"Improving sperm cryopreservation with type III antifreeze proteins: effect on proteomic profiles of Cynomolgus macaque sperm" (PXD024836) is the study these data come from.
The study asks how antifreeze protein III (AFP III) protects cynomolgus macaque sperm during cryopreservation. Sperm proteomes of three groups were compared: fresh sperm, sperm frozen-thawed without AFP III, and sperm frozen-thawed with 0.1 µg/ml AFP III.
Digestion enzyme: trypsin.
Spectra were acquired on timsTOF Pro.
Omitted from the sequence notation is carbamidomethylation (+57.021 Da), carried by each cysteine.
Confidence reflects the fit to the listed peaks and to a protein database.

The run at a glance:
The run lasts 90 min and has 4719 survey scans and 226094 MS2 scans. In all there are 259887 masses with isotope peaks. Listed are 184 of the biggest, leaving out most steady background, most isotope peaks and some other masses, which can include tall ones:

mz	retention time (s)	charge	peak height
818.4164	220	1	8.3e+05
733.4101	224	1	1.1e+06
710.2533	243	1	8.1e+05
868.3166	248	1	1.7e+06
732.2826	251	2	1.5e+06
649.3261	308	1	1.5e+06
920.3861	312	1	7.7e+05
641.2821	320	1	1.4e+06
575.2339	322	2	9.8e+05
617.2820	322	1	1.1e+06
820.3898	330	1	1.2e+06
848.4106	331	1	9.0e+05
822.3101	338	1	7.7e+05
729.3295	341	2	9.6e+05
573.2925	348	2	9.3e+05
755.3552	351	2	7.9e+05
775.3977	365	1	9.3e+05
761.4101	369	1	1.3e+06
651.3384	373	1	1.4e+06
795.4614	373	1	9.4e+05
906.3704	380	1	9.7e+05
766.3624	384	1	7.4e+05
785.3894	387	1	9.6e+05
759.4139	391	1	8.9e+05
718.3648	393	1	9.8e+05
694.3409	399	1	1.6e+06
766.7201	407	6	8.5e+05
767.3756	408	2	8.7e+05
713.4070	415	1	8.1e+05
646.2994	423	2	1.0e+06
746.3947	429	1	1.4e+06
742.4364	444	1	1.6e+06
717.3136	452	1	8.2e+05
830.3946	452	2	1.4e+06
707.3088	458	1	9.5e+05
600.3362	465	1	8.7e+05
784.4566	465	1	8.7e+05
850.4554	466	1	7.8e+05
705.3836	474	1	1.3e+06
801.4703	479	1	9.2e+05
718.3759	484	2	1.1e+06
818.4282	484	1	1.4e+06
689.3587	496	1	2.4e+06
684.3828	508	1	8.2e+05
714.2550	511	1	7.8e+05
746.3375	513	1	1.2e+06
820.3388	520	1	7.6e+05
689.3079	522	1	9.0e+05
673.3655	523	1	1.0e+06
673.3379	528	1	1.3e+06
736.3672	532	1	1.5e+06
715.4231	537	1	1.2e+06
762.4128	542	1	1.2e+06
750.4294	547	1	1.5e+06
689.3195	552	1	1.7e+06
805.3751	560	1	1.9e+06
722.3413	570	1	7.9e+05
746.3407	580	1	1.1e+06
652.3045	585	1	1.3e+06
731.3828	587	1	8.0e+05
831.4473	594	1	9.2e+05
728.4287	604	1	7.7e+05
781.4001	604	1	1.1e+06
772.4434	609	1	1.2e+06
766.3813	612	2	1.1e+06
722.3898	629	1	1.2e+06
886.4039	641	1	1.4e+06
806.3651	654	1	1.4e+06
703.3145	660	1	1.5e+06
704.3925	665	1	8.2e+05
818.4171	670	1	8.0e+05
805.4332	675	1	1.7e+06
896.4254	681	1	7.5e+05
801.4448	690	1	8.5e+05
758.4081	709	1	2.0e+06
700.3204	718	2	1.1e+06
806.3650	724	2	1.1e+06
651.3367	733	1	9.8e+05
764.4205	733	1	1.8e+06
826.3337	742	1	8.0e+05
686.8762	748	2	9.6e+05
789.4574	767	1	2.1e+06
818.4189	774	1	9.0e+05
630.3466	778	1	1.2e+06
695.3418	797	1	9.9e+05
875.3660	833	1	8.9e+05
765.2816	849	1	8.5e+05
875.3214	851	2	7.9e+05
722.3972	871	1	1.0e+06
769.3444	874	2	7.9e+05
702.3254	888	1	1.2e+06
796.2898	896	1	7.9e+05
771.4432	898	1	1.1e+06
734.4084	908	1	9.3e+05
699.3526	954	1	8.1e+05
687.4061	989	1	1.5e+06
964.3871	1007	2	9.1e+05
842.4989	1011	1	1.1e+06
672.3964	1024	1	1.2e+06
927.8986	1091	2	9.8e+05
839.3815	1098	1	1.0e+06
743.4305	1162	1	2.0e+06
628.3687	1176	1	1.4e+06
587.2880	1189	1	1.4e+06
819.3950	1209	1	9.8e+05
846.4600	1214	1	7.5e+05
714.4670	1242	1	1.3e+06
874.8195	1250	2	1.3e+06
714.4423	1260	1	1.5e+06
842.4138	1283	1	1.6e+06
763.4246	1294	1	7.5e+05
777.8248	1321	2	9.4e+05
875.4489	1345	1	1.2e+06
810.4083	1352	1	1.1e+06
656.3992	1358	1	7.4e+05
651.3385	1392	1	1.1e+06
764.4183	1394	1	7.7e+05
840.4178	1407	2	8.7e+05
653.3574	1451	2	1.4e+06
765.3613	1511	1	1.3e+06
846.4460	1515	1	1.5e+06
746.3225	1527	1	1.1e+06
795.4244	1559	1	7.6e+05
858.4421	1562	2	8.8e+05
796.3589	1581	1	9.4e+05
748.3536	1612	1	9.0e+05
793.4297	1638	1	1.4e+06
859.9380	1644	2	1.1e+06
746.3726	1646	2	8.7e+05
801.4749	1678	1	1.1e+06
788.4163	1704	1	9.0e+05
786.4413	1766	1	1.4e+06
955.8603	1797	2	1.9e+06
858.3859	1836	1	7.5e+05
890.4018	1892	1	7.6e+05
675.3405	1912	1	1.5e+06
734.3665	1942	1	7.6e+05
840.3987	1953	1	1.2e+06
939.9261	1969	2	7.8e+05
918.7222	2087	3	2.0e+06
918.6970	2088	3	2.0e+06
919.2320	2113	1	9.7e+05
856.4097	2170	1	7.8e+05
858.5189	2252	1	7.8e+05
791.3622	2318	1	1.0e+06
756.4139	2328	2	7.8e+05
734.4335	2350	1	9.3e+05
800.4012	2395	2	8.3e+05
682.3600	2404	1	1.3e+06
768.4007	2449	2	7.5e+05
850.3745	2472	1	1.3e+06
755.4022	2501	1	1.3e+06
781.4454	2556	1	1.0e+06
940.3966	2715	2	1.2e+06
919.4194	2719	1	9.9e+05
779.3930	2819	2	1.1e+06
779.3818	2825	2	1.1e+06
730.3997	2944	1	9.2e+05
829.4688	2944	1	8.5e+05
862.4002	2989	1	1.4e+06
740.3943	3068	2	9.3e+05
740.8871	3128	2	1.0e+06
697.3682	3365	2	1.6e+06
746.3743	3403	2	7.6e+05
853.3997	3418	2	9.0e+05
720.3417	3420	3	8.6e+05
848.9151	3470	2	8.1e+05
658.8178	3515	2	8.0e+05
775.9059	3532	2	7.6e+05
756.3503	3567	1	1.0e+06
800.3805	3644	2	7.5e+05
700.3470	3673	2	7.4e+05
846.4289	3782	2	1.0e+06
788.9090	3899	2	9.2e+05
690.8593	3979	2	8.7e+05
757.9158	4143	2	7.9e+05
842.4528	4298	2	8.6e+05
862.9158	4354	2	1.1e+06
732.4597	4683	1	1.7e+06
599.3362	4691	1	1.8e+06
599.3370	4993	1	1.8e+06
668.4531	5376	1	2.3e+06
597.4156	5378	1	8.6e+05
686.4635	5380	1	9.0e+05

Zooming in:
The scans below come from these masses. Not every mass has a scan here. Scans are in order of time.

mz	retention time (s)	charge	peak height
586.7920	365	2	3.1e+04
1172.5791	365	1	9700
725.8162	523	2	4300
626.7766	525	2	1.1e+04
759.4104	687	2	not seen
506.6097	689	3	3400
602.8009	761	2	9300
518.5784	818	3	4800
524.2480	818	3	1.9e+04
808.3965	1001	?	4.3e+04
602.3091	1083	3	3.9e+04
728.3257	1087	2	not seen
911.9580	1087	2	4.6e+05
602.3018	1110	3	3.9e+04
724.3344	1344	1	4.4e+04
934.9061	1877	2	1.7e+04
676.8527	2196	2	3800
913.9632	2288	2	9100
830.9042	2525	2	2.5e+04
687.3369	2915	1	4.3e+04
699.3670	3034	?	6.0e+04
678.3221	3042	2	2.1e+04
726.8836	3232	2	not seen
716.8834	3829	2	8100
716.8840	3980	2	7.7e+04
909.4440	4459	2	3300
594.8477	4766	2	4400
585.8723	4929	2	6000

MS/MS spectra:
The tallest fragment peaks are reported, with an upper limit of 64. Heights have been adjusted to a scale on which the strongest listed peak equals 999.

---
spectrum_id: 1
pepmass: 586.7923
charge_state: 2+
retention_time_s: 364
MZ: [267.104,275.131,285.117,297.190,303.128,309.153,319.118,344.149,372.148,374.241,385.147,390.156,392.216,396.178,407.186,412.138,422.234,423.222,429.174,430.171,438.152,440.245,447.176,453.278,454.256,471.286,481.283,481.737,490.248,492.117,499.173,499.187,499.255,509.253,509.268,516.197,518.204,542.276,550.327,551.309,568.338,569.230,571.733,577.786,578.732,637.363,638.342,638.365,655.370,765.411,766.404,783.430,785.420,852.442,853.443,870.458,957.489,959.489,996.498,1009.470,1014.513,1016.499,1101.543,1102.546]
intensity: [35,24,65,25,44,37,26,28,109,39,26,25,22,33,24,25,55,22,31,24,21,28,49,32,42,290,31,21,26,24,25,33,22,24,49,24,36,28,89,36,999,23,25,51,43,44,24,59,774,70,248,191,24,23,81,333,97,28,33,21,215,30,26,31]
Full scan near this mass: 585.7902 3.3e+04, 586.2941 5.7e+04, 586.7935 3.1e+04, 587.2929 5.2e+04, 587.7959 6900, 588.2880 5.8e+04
Candidate: ASGSSQSPPNLK
Confidence: firm
Also possible: none close
Interpreted peaks:
568.338  y5
655.370  y6
870.458  y8
471.286  y4
766.404  y7-NH3
1014.513  y10
783.430  y7
372.148  b5-H2O
957.489  y9
853.443  y8-NH3
765.411  y7-H2O
285.117  b4-H2O
422.234  internal-PPNL
577.786  parent-H2O++
303.128  b4
637.363  y6-H2O
454.256  y4-NH3
374.241  y3
309.153  internal-PPN
551.309  y5-NH3
996.498  y10-H2O
453.278  y4-H2O
1102.546  y11 iso1
542.276  y11-H2O++
1101.543  y11
390.156  b5
638.342  y6-NH3
275.131  a4
852.442  y8-H2O
392.216  y7++

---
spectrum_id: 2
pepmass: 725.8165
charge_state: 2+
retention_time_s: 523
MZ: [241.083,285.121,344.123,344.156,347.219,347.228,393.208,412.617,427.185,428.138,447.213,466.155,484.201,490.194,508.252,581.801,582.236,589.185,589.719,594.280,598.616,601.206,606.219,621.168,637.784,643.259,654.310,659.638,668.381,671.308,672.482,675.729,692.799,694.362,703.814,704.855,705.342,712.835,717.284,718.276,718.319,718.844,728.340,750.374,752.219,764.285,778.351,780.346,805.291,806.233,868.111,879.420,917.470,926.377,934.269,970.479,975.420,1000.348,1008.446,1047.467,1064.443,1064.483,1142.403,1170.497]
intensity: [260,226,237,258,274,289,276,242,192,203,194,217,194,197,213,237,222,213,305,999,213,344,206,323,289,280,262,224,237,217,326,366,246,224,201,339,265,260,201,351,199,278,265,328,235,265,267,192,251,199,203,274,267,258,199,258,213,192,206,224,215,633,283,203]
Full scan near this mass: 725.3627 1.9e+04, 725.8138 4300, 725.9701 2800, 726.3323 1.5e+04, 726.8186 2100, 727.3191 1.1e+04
Candidate: EEQGQEGVSCLSK
Confidence: tentative
Also possible: none close
Interpreted peaks:
1064.483  y10
750.374  y7
347.228  y3
879.420  y8
241.083  b2-H2O
926.377  b9-H2O
1047.467  y10-NH3

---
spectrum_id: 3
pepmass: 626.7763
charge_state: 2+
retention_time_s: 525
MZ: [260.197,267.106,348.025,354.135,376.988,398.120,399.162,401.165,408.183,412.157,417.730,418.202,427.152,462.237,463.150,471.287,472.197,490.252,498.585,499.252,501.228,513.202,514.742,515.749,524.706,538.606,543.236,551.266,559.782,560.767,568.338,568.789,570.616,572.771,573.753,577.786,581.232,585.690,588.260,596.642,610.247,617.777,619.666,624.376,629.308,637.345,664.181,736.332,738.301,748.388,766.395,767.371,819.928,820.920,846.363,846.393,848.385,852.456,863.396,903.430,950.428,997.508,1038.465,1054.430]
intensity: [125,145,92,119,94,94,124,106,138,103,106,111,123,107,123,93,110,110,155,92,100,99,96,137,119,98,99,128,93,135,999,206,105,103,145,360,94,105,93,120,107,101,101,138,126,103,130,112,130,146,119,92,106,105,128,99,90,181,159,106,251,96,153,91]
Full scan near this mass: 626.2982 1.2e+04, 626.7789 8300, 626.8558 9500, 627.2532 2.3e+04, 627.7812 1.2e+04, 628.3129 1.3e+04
Against scan 1, the neutral mass is about 79.97 Da heavier. Shared peaks include scan 1's y4 and y5. Moved by the same mass: scan 1's y7 to 863.396, y8 to 950.428.
Candidate: ASGSSQS(ph)PPNLK
Confidence: fair
Also possible: none close
Interpreted peaks:
568.338  y5
577.786  parent-H3PO4++
950.428  y8
852.456  y8-H3PO4
863.396  y7
846.363  y7-NH3
260.197  y2
617.777  parent-H2O++
471.287  y4

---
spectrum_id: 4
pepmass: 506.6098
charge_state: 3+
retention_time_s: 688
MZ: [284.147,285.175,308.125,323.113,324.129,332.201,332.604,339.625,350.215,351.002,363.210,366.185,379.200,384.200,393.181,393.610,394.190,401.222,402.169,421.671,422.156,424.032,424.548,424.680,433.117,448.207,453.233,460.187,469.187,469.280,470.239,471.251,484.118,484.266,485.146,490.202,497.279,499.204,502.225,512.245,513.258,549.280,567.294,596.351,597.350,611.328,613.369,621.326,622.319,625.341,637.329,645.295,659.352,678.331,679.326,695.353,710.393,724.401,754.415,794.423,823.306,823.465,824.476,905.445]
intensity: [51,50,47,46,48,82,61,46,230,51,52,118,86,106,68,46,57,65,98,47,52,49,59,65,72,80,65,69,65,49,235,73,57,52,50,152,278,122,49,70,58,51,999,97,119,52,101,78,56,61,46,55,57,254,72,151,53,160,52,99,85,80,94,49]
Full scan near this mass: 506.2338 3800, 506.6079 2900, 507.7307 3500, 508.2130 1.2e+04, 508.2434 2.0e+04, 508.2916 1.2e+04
Candidate: LVHFVQVQPSHAR
Confidence: firm
Also possible: none close
Interpreted peaks:
567.294  y5
497.279  b4
678.331  y6-NH3
470.239  y4
350.215  b3
724.401  b6
695.353  y6
366.185  y3-NH3
384.200  internal-VHF
794.423  y7
596.351  b5
332.201  b3-H2O
823.465  b7
393.181  internal-PSHA
453.233  y8-NH3++
549.280  y5-H2O
284.147  y5++
905.445  y8-NH3

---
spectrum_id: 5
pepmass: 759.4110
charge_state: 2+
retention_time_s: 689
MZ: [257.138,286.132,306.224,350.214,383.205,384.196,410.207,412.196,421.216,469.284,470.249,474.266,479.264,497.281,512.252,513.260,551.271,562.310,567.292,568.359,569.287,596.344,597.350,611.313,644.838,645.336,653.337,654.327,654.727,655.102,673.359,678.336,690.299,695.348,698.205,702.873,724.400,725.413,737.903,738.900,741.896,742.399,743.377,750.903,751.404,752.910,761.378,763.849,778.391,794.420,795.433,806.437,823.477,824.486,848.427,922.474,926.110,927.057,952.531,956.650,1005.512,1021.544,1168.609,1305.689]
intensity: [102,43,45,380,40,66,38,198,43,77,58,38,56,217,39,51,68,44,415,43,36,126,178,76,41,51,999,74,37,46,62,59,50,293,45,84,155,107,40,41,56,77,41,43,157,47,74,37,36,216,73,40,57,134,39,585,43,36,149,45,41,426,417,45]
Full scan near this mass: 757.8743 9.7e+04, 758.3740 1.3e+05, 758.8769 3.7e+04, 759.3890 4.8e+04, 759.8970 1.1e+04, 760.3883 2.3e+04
Same neutral mass as scan 4, in a different charge state and at about the same time. The peaks in common include scan 4's b4, b5, b6, b7, y4, y5, y6 and y7.
Candidate: LVHFVQVQPSHAR
Confidence: firm
Also possible: none close
Interpreted peaks:
653.337  y11++
922.474  y8
1021.544  y9
1168.609  y10
567.292  y5
350.214  b3
695.348  y6
497.281  b4
794.420  y7
724.400  b6
596.344  b5
702.873  y12++
469.284  a4
384.196  internal-VHF
678.336  y6-NH3
470.249  y4
823.477  b7
479.264  b4-H2O
1305.689  y11
750.903  parent-NH3++
383.205  y3
806.437  b7-NH3
474.266  internal-FVQV

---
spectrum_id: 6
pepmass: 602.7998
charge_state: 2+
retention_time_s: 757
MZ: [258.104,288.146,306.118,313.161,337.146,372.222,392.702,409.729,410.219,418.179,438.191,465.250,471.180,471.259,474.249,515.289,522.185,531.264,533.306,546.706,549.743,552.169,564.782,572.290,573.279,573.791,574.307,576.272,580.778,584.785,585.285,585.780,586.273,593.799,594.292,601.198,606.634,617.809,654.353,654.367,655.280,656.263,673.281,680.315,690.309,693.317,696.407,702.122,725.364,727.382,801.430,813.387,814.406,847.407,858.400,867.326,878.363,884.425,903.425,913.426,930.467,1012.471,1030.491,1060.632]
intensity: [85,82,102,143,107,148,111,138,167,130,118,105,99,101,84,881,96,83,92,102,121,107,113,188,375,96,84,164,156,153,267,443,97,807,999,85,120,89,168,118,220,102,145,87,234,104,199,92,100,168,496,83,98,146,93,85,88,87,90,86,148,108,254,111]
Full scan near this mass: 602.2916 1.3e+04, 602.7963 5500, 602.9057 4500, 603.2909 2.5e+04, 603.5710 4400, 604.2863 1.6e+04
Candidate: QEEFRPAATR
Confidence: firm
Also possible: none close
Interpreted peaks:
594.292  parent-NH3++
515.289  y5
593.799  parent-H2O++
801.430  y7-NH3
1030.491  b9
690.309  b5
930.467  y8-NH3
673.281  b5-NH3
409.729  y7++
654.367  y6-NH3
1012.471  b9-H2O
337.146  b5-NH3++
465.250  y8-H2O++
858.400  b7
258.104  b2
474.249  y8++

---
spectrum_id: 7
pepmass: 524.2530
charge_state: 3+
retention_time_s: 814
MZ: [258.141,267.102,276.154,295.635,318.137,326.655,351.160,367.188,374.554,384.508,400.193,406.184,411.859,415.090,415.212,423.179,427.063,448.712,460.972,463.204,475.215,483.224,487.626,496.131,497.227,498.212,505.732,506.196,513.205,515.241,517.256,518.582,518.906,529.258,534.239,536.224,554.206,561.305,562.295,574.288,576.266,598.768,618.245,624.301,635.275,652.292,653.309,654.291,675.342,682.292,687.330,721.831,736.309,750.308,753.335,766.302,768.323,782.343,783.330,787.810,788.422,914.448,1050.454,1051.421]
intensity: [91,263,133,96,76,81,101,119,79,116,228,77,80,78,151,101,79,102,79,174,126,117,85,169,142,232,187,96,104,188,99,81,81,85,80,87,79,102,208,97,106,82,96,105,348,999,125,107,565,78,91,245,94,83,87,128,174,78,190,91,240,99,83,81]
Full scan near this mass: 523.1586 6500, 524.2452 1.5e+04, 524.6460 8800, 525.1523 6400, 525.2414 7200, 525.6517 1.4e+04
Candidate: KEQEHMINWVEK
Confidence: firm
Also possible: none close
Interpreted peaks:
652.292  b5
675.342  y5
635.275  b5-NH3
721.831  y11++
788.422  y6
498.212  b4-NH3
400.193  internal-NWV
783.330  b6
515.241  b4
505.732  b8++
497.227  b4-H2O
276.154  y2
766.302  b6-NH3
624.301  a5
561.305  y4
448.712  b7++
258.141  b2
598.768  b9++
326.655  b5++
518.582  parent-NH3+++
318.137  b5-NH3++

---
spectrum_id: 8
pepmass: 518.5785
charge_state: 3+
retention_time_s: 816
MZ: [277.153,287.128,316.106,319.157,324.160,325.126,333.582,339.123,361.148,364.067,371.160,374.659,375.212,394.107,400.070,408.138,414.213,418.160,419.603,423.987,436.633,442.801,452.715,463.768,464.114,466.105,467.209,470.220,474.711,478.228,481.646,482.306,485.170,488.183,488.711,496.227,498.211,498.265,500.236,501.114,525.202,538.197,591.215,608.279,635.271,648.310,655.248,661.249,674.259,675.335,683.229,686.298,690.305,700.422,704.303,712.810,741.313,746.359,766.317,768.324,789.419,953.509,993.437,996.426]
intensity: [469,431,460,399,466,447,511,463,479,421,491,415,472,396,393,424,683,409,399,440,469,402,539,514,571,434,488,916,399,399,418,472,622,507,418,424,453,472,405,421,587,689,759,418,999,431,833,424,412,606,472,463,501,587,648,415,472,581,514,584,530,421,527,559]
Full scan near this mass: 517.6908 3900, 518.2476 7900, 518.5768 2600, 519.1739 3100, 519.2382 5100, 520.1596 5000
Candidate: no peptide assigned

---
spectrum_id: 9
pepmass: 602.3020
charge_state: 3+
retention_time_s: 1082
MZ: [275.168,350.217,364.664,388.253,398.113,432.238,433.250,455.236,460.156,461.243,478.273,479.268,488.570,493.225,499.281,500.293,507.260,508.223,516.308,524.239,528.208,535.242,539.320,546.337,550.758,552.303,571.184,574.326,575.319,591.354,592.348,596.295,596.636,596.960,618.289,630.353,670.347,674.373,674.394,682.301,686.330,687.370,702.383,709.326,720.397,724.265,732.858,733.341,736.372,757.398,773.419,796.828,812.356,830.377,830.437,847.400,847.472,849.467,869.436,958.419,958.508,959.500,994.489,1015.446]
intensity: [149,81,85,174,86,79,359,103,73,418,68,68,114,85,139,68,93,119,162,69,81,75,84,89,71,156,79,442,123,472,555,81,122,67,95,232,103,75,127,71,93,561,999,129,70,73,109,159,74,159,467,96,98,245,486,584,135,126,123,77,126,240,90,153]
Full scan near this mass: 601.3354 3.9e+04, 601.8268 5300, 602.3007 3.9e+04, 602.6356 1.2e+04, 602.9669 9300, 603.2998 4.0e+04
Candidate: no peptide assigned

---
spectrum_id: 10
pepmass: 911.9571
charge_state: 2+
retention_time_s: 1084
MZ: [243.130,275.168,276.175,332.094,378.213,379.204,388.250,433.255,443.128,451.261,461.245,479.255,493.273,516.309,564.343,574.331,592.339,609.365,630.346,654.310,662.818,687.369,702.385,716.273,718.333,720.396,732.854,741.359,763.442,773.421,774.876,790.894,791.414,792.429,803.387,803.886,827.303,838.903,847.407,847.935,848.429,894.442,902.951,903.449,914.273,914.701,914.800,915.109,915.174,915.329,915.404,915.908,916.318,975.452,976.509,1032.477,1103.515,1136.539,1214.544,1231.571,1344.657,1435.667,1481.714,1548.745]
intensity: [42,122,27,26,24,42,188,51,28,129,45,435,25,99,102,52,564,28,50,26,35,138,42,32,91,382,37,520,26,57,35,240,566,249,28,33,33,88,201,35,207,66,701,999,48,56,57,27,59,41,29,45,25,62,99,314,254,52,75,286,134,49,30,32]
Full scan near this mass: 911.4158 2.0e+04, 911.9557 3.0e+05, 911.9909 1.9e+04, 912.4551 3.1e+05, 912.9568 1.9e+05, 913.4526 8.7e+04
Candidate: EIVHIQAGQCGNQIGAK
Confidence: tentative
Also possible: EIVHLQAGQCGNQIGAK, tentative
The sequence fits with Ile and with Leu.
Interpreted peaks under the best match:
903.449  parent-NH3++
902.951  parent-H2O++
592.339  b5
741.359  y14++
479.255  b4
720.396  b6
1032.477  y10
1231.571  y12
1103.515  y11
790.894  y15++
847.407  y8
388.250  y4
687.369  y7
1344.657  y13
451.261  a4
275.168  y3
564.343  a5
516.309  y5
976.509  b9
718.333  b13++
838.903  b16++
1214.544  y12-NH3
975.452  y9
773.421  b7-H2O
1136.539  b10
574.331  b5-H2O
630.346  y6
1435.667  b13
461.245  b4-H2O
243.130  b2
702.385  b6-H2O
379.204  internal-HIQ
732.854  y14-NH3++
774.876  b14++
803.886  b15++ iso1
1548.745  b14
1481.714  y14
803.387  b15++
654.310  b12++

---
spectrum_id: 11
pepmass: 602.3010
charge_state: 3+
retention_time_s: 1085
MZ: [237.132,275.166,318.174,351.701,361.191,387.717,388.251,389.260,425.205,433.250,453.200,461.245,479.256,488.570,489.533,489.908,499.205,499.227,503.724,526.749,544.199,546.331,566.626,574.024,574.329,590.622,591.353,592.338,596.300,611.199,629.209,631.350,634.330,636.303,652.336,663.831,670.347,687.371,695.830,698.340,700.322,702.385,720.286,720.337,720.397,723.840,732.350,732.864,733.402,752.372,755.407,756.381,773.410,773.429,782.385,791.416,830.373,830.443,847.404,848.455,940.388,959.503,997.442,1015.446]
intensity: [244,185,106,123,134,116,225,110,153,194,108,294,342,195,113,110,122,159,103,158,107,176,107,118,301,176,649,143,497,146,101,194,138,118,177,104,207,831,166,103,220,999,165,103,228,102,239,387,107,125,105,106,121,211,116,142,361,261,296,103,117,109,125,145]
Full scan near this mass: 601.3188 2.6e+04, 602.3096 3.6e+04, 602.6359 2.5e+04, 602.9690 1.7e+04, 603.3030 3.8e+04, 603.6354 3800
Candidate: unassigned

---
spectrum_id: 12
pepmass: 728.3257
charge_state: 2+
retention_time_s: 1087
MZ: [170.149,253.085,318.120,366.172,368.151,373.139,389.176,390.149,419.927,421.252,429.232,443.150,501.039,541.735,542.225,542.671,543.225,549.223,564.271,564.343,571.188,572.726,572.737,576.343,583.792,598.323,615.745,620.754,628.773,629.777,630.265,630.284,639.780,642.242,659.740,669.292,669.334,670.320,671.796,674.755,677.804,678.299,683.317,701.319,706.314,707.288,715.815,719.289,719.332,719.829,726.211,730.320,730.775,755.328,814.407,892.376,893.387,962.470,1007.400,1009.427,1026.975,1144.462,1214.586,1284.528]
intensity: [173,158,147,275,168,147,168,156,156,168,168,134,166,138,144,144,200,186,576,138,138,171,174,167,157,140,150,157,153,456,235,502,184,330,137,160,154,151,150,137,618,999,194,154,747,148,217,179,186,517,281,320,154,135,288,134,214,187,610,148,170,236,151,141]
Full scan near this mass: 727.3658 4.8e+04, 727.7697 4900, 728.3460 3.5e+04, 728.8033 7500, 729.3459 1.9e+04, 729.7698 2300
Candidate: TPIHDHIFCCR
Confidence: firm
Also possible: none close
Interpreted peaks:
678.299  y10++ iso1
677.804  y10++
1007.400  y7
564.271  b5
642.242  y4
814.407  b7
366.172  internal-IHD
1144.462  y8
683.317  b6-H2O
719.332  parent-H2O++
572.737  y8++
669.292  y10-NH3++
620.754  y9-NH3++
390.149  internal-HDH
701.319  b6
318.120  y2-NH3
755.328  y5
892.376  y6

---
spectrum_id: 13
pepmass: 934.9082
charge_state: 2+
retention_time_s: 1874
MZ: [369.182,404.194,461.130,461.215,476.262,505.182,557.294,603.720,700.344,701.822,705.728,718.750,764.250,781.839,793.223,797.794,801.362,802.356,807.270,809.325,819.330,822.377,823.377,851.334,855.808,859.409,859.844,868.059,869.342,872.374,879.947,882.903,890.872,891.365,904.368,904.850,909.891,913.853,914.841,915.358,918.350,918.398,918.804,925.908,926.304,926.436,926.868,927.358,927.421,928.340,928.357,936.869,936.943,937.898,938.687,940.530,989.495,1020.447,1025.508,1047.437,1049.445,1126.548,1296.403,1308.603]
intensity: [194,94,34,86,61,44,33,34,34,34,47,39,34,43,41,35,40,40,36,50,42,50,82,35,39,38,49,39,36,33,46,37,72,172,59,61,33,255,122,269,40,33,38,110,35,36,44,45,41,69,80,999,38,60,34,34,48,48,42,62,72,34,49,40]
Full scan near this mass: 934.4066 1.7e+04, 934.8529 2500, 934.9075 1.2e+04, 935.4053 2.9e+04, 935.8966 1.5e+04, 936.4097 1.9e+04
Candidate: KMASEREGSGSSGTGEQK(carb)
Confidence: speculative
Also possible: K(carb)MASEREGSGSSGTGEQK, speculative
The doubt is over which residue is modified.
Interpreted peaks under the best match:
925.908  parent-H2O++

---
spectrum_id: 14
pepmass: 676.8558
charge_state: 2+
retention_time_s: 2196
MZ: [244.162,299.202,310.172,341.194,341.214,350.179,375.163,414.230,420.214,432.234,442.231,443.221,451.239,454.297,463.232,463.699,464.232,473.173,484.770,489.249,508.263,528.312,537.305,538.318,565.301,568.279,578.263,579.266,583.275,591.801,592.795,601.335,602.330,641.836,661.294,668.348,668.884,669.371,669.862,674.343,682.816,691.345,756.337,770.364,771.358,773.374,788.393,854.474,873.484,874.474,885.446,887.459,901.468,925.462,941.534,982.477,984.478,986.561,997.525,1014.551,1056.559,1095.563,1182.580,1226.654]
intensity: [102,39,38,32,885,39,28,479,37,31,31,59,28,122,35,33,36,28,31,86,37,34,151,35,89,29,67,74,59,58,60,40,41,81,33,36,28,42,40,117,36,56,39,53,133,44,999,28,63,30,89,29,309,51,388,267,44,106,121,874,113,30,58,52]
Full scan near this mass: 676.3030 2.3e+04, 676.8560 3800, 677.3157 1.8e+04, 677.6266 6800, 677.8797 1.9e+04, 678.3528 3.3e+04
Candidate: AVSLGHPIGMSGAR
Confidence: firm
Also possible: none close
Interpreted peaks:
788.393  y8
982.477  y10
537.305  a6
771.358  y8-NH3
565.301  b6
578.263  y6
583.275  y12-NH3++
1182.580  y12
591.801  y12++
691.345  y7
925.462  y9
668.348  parent-NH3++
463.232  y9++
1095.563  y11

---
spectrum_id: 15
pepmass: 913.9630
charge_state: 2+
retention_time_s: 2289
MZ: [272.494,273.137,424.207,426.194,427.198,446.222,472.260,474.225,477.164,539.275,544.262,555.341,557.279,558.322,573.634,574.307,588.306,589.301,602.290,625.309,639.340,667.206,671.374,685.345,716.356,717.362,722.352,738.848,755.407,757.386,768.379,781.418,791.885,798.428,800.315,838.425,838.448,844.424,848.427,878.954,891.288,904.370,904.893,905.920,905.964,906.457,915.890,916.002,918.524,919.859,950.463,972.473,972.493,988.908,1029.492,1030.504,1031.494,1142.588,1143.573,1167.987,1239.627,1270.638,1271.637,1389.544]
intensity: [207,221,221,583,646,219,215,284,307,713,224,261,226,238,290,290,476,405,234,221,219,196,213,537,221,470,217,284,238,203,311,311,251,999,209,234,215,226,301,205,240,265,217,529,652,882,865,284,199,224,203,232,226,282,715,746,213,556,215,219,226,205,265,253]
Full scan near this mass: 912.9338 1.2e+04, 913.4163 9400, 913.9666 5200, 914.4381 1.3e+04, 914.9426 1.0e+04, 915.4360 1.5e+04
Candidate: DQLSLQLGQQQGDLQR
Confidence: good
Also possible: none close
Interpreted peaks:
798.428  b7
1030.504  y9 iso1
1029.492  y9
539.275  b5-H2O
426.194  b4-H2O
1142.588  y10
685.345  b6
588.306  y5
781.418  b7-NH3
1271.637  y11 iso1
838.425  b8-NH3
557.279  b5
844.424  y7
972.493  y8
1239.627  b11
716.356  y6
1270.638  y11

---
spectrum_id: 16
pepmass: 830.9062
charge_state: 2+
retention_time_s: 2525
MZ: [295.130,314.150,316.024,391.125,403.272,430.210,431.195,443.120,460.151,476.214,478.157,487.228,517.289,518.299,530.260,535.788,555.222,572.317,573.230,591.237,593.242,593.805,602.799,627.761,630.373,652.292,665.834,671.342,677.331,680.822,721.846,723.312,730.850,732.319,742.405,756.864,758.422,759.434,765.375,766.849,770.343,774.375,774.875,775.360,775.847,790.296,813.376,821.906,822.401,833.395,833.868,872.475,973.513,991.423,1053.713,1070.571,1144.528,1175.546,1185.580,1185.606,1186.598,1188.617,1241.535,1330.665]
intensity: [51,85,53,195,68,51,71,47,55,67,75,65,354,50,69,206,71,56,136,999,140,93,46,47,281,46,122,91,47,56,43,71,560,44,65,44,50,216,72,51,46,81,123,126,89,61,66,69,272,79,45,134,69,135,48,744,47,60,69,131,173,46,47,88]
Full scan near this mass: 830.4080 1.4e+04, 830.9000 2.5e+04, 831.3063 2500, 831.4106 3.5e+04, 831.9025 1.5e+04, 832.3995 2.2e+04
Candidate: LSMGSDPTNQIDALAK
Confidence: firm
Also possible: none close
Interpreted peaks:
591.237  b6
1070.571  y10
730.850  y14++
517.289  y5
630.373  y6
822.401  parent-NH3++
535.788  y10++
391.125  internal-MGSD
573.230  b6-H2O
872.475  y8
1185.606  y11
774.875  y15++ iso1
314.150  b3-H2O
774.375  y15++
765.375  y15-H2O++
821.906  parent-H2O++
973.513  y9
476.214  b5
758.422  y7
1144.528  b11
1241.535  b12-H2O
721.846  y14-H2O++

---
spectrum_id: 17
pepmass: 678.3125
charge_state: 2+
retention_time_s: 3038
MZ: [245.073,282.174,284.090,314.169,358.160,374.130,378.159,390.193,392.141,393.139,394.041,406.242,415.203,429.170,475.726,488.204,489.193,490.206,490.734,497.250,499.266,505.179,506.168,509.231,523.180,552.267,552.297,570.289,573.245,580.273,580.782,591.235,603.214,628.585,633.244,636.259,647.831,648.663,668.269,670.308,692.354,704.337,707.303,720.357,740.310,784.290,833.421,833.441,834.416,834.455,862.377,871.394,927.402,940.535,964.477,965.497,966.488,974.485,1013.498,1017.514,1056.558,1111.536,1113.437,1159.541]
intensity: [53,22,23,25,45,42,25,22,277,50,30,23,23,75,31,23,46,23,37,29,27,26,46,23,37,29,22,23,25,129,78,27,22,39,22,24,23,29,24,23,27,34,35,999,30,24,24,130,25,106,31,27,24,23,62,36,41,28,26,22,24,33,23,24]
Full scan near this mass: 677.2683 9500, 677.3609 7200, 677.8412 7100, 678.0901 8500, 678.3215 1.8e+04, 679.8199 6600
Candidate: EDFMLPAYVDR
Confidence: fair
Also possible: none close
Interpreted peaks:
720.357  y6
392.141  b3
833.441  y7
964.477  y8
245.073  b2
374.130  b3-H2O
523.180  b4
1111.536  y9
552.267  y4
378.159  internal-YVD
636.259  b5

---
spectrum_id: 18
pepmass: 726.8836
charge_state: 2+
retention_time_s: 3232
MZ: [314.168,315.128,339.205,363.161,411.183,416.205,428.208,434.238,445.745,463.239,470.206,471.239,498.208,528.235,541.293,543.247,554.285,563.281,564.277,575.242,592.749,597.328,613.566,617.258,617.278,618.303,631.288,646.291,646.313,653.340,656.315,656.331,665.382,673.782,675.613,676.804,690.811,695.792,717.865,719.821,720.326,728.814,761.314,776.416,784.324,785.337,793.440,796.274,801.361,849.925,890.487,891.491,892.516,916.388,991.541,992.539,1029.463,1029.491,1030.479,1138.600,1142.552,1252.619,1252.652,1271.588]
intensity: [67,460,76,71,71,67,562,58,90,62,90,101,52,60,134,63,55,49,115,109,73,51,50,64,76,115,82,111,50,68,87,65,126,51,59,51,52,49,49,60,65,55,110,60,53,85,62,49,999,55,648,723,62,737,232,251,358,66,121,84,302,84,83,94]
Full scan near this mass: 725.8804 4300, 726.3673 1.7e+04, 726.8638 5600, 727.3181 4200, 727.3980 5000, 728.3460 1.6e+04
Candidate: SLNFTPQIEYLK
Confidence: firm
Also possible: none close
Interpreted peaks:
891.491  y7 iso1
890.487  y7
992.539  y8 iso1
991.541  y8
665.382  y5
618.303  y10-NH3++
445.745  y7++
1138.600  y9
1252.652  y10
793.440  y6
776.416  y6-NH3
717.865  parent-H2O++
563.281  b5

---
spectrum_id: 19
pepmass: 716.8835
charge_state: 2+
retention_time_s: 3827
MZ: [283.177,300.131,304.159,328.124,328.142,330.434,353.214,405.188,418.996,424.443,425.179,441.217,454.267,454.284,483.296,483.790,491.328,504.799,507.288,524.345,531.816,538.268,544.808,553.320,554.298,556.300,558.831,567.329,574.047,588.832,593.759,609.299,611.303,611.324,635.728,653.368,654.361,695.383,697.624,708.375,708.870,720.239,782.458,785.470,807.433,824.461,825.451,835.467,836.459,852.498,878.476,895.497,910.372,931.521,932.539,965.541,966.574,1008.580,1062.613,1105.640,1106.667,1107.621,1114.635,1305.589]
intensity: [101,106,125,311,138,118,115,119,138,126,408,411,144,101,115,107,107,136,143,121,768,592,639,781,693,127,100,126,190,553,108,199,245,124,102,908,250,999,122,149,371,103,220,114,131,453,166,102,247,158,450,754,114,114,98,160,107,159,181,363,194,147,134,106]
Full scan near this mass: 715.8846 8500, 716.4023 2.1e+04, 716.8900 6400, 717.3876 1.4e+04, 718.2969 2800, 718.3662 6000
Candidate: NNPLAKKEPHER
Confidence: good
Also possible: none close
Interpreted peaks:
895.497  b8
538.268  y4
878.476  b8-NH3
441.217  y3
708.375  parent-NH3++
1107.621  y9
556.300  b10-H2O++
304.159  y2

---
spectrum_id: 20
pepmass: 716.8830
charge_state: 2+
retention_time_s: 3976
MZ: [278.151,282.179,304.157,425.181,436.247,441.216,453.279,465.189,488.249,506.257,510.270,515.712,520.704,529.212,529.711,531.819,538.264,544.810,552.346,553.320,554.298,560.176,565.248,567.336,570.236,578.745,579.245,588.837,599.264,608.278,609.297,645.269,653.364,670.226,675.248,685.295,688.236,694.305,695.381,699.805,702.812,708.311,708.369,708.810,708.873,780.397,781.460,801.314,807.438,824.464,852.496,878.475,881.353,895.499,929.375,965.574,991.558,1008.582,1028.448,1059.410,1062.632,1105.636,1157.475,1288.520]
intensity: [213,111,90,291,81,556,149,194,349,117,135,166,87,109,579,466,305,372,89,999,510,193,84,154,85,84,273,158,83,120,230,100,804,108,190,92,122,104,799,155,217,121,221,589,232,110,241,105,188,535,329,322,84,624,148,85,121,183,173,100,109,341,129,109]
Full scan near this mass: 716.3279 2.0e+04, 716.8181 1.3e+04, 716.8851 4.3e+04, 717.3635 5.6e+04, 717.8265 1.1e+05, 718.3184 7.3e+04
Same precursor as scan 19, but 2 min later. The peaks in common include that scan's b8, y2, y3 and y4.
Candidate: NNPLAKKEPHER
Confidence: tentative
Also possible: none close
Interpreted peaks:
895.499  b8
441.216  y3
878.475  b8-NH3
538.264  y4
708.873  parent-NH3++ iso1
708.369  parent-NH3++
510.270  b5
304.157  y2

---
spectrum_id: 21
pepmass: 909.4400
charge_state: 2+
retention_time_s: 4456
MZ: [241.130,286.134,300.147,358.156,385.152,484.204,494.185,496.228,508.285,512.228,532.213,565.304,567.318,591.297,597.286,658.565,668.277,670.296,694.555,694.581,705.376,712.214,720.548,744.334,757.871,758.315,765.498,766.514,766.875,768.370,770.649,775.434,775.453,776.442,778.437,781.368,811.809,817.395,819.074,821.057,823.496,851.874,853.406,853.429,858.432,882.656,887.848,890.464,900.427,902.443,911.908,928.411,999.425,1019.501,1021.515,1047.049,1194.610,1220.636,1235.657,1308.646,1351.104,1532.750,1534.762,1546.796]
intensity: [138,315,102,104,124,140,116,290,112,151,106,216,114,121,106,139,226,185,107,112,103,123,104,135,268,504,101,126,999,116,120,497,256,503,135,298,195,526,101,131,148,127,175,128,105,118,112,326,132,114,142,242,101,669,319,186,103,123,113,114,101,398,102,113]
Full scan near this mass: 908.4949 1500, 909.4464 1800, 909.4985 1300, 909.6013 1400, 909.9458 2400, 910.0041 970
Candidate: (ac)-AATPESSLEDPLGSFVR
Confidence: firm
Also possible: none close
Interpreted peaks:
766.875  y14++
1019.501  y9
817.395  y15++
1532.750  y14
890.464  y8
286.134  b3
781.368  b8-H2O
757.871  y14-H2O++
775.453  y7
928.411  b9
668.277  b7-H2O
565.304  y5
512.228  b5
900.427  parent-H2O++
508.285  y4
358.156  internal-LED

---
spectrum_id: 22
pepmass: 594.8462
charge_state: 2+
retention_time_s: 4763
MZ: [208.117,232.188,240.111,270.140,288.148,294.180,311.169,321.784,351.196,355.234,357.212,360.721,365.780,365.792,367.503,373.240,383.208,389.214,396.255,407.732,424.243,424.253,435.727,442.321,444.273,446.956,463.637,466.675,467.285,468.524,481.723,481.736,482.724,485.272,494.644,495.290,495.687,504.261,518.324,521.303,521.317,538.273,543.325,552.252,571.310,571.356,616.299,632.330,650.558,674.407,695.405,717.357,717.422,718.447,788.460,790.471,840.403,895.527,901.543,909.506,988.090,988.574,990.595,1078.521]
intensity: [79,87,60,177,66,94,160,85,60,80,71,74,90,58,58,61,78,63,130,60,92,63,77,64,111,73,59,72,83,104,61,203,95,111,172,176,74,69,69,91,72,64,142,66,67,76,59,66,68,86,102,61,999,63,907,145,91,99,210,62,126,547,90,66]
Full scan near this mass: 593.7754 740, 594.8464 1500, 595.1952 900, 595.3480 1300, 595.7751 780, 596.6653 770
Candidate: SLSLAPVNIFK
Confidence: firm
Also possible: none close
Interpreted peaks:
717.422  y6
788.460  y7
988.574  y9
901.543  y8
270.140  b3-H2O
311.169  internal-PVN
895.527  b9
294.180  y2
521.303  y4
288.148  b3
424.253  internal-PVNI

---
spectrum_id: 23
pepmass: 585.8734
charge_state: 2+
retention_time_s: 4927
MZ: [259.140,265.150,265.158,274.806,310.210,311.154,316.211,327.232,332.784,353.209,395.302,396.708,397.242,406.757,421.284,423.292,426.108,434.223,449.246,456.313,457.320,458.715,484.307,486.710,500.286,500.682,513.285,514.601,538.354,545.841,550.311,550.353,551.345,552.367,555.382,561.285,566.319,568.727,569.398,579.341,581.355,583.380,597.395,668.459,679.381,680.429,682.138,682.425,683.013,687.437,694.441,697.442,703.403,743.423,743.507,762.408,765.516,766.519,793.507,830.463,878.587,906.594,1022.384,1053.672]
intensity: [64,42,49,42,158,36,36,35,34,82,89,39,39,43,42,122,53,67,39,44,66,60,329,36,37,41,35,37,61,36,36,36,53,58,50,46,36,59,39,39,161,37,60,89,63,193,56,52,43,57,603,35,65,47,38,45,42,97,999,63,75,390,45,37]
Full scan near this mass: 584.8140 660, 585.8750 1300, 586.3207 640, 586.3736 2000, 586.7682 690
Candidate: KELIPLVLFV
Confidence: firm
Also possible: none close
Interpreted peaks:
793.507  b7
694.441  b6
906.594  b8
484.307  b4
581.355  b5
310.210  internal-PLV
423.292  internal-IPLV
353.209  b3-H2O
687.437  y6
456.313  a4
265.150  y2
765.516  a7
1053.672  b9

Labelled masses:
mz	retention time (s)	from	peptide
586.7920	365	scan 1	ASGSSQSPPNLK
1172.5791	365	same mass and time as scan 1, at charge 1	ASGSSQSPPNLK
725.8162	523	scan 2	EEQGQEGVSCLSK (only a guess)
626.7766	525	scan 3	ASGSSQS(ph)PPNLK (uncertain)
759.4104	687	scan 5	LVHFVQVQPSHAR
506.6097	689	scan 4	LVHFVQVQPSHAR
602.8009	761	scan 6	QEEFRPAATR
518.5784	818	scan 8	not assigned
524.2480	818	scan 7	KEQEHMINWVEK
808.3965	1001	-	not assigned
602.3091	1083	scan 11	not assigned
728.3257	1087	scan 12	TPIHDHIFCCR
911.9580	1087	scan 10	EIVHIQAGQCGNQIGAK (I or L uncertain)
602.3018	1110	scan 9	not assigned
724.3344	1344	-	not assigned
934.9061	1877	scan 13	KMASEREGSGSSGTGEQK(carb) (only a guess)
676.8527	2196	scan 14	AVSLGHPIGMSGAR
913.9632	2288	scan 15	DQLSLQLGQQQGDLQR
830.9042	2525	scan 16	LSMGSDPTNQIDALAK
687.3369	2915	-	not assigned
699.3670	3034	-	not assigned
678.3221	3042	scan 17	EDFMLPAYVDR (uncertain)
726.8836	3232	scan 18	SLNFTPQIEYLK
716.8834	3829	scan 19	NNPLAKKEPHER
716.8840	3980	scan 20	NNPLAKKEPHER (uncertain)
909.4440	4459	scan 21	(ac)-AATPESSLEDPLGSFVR
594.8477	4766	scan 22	SLSLAPVNIFK
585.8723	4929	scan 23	KELIPLVLFV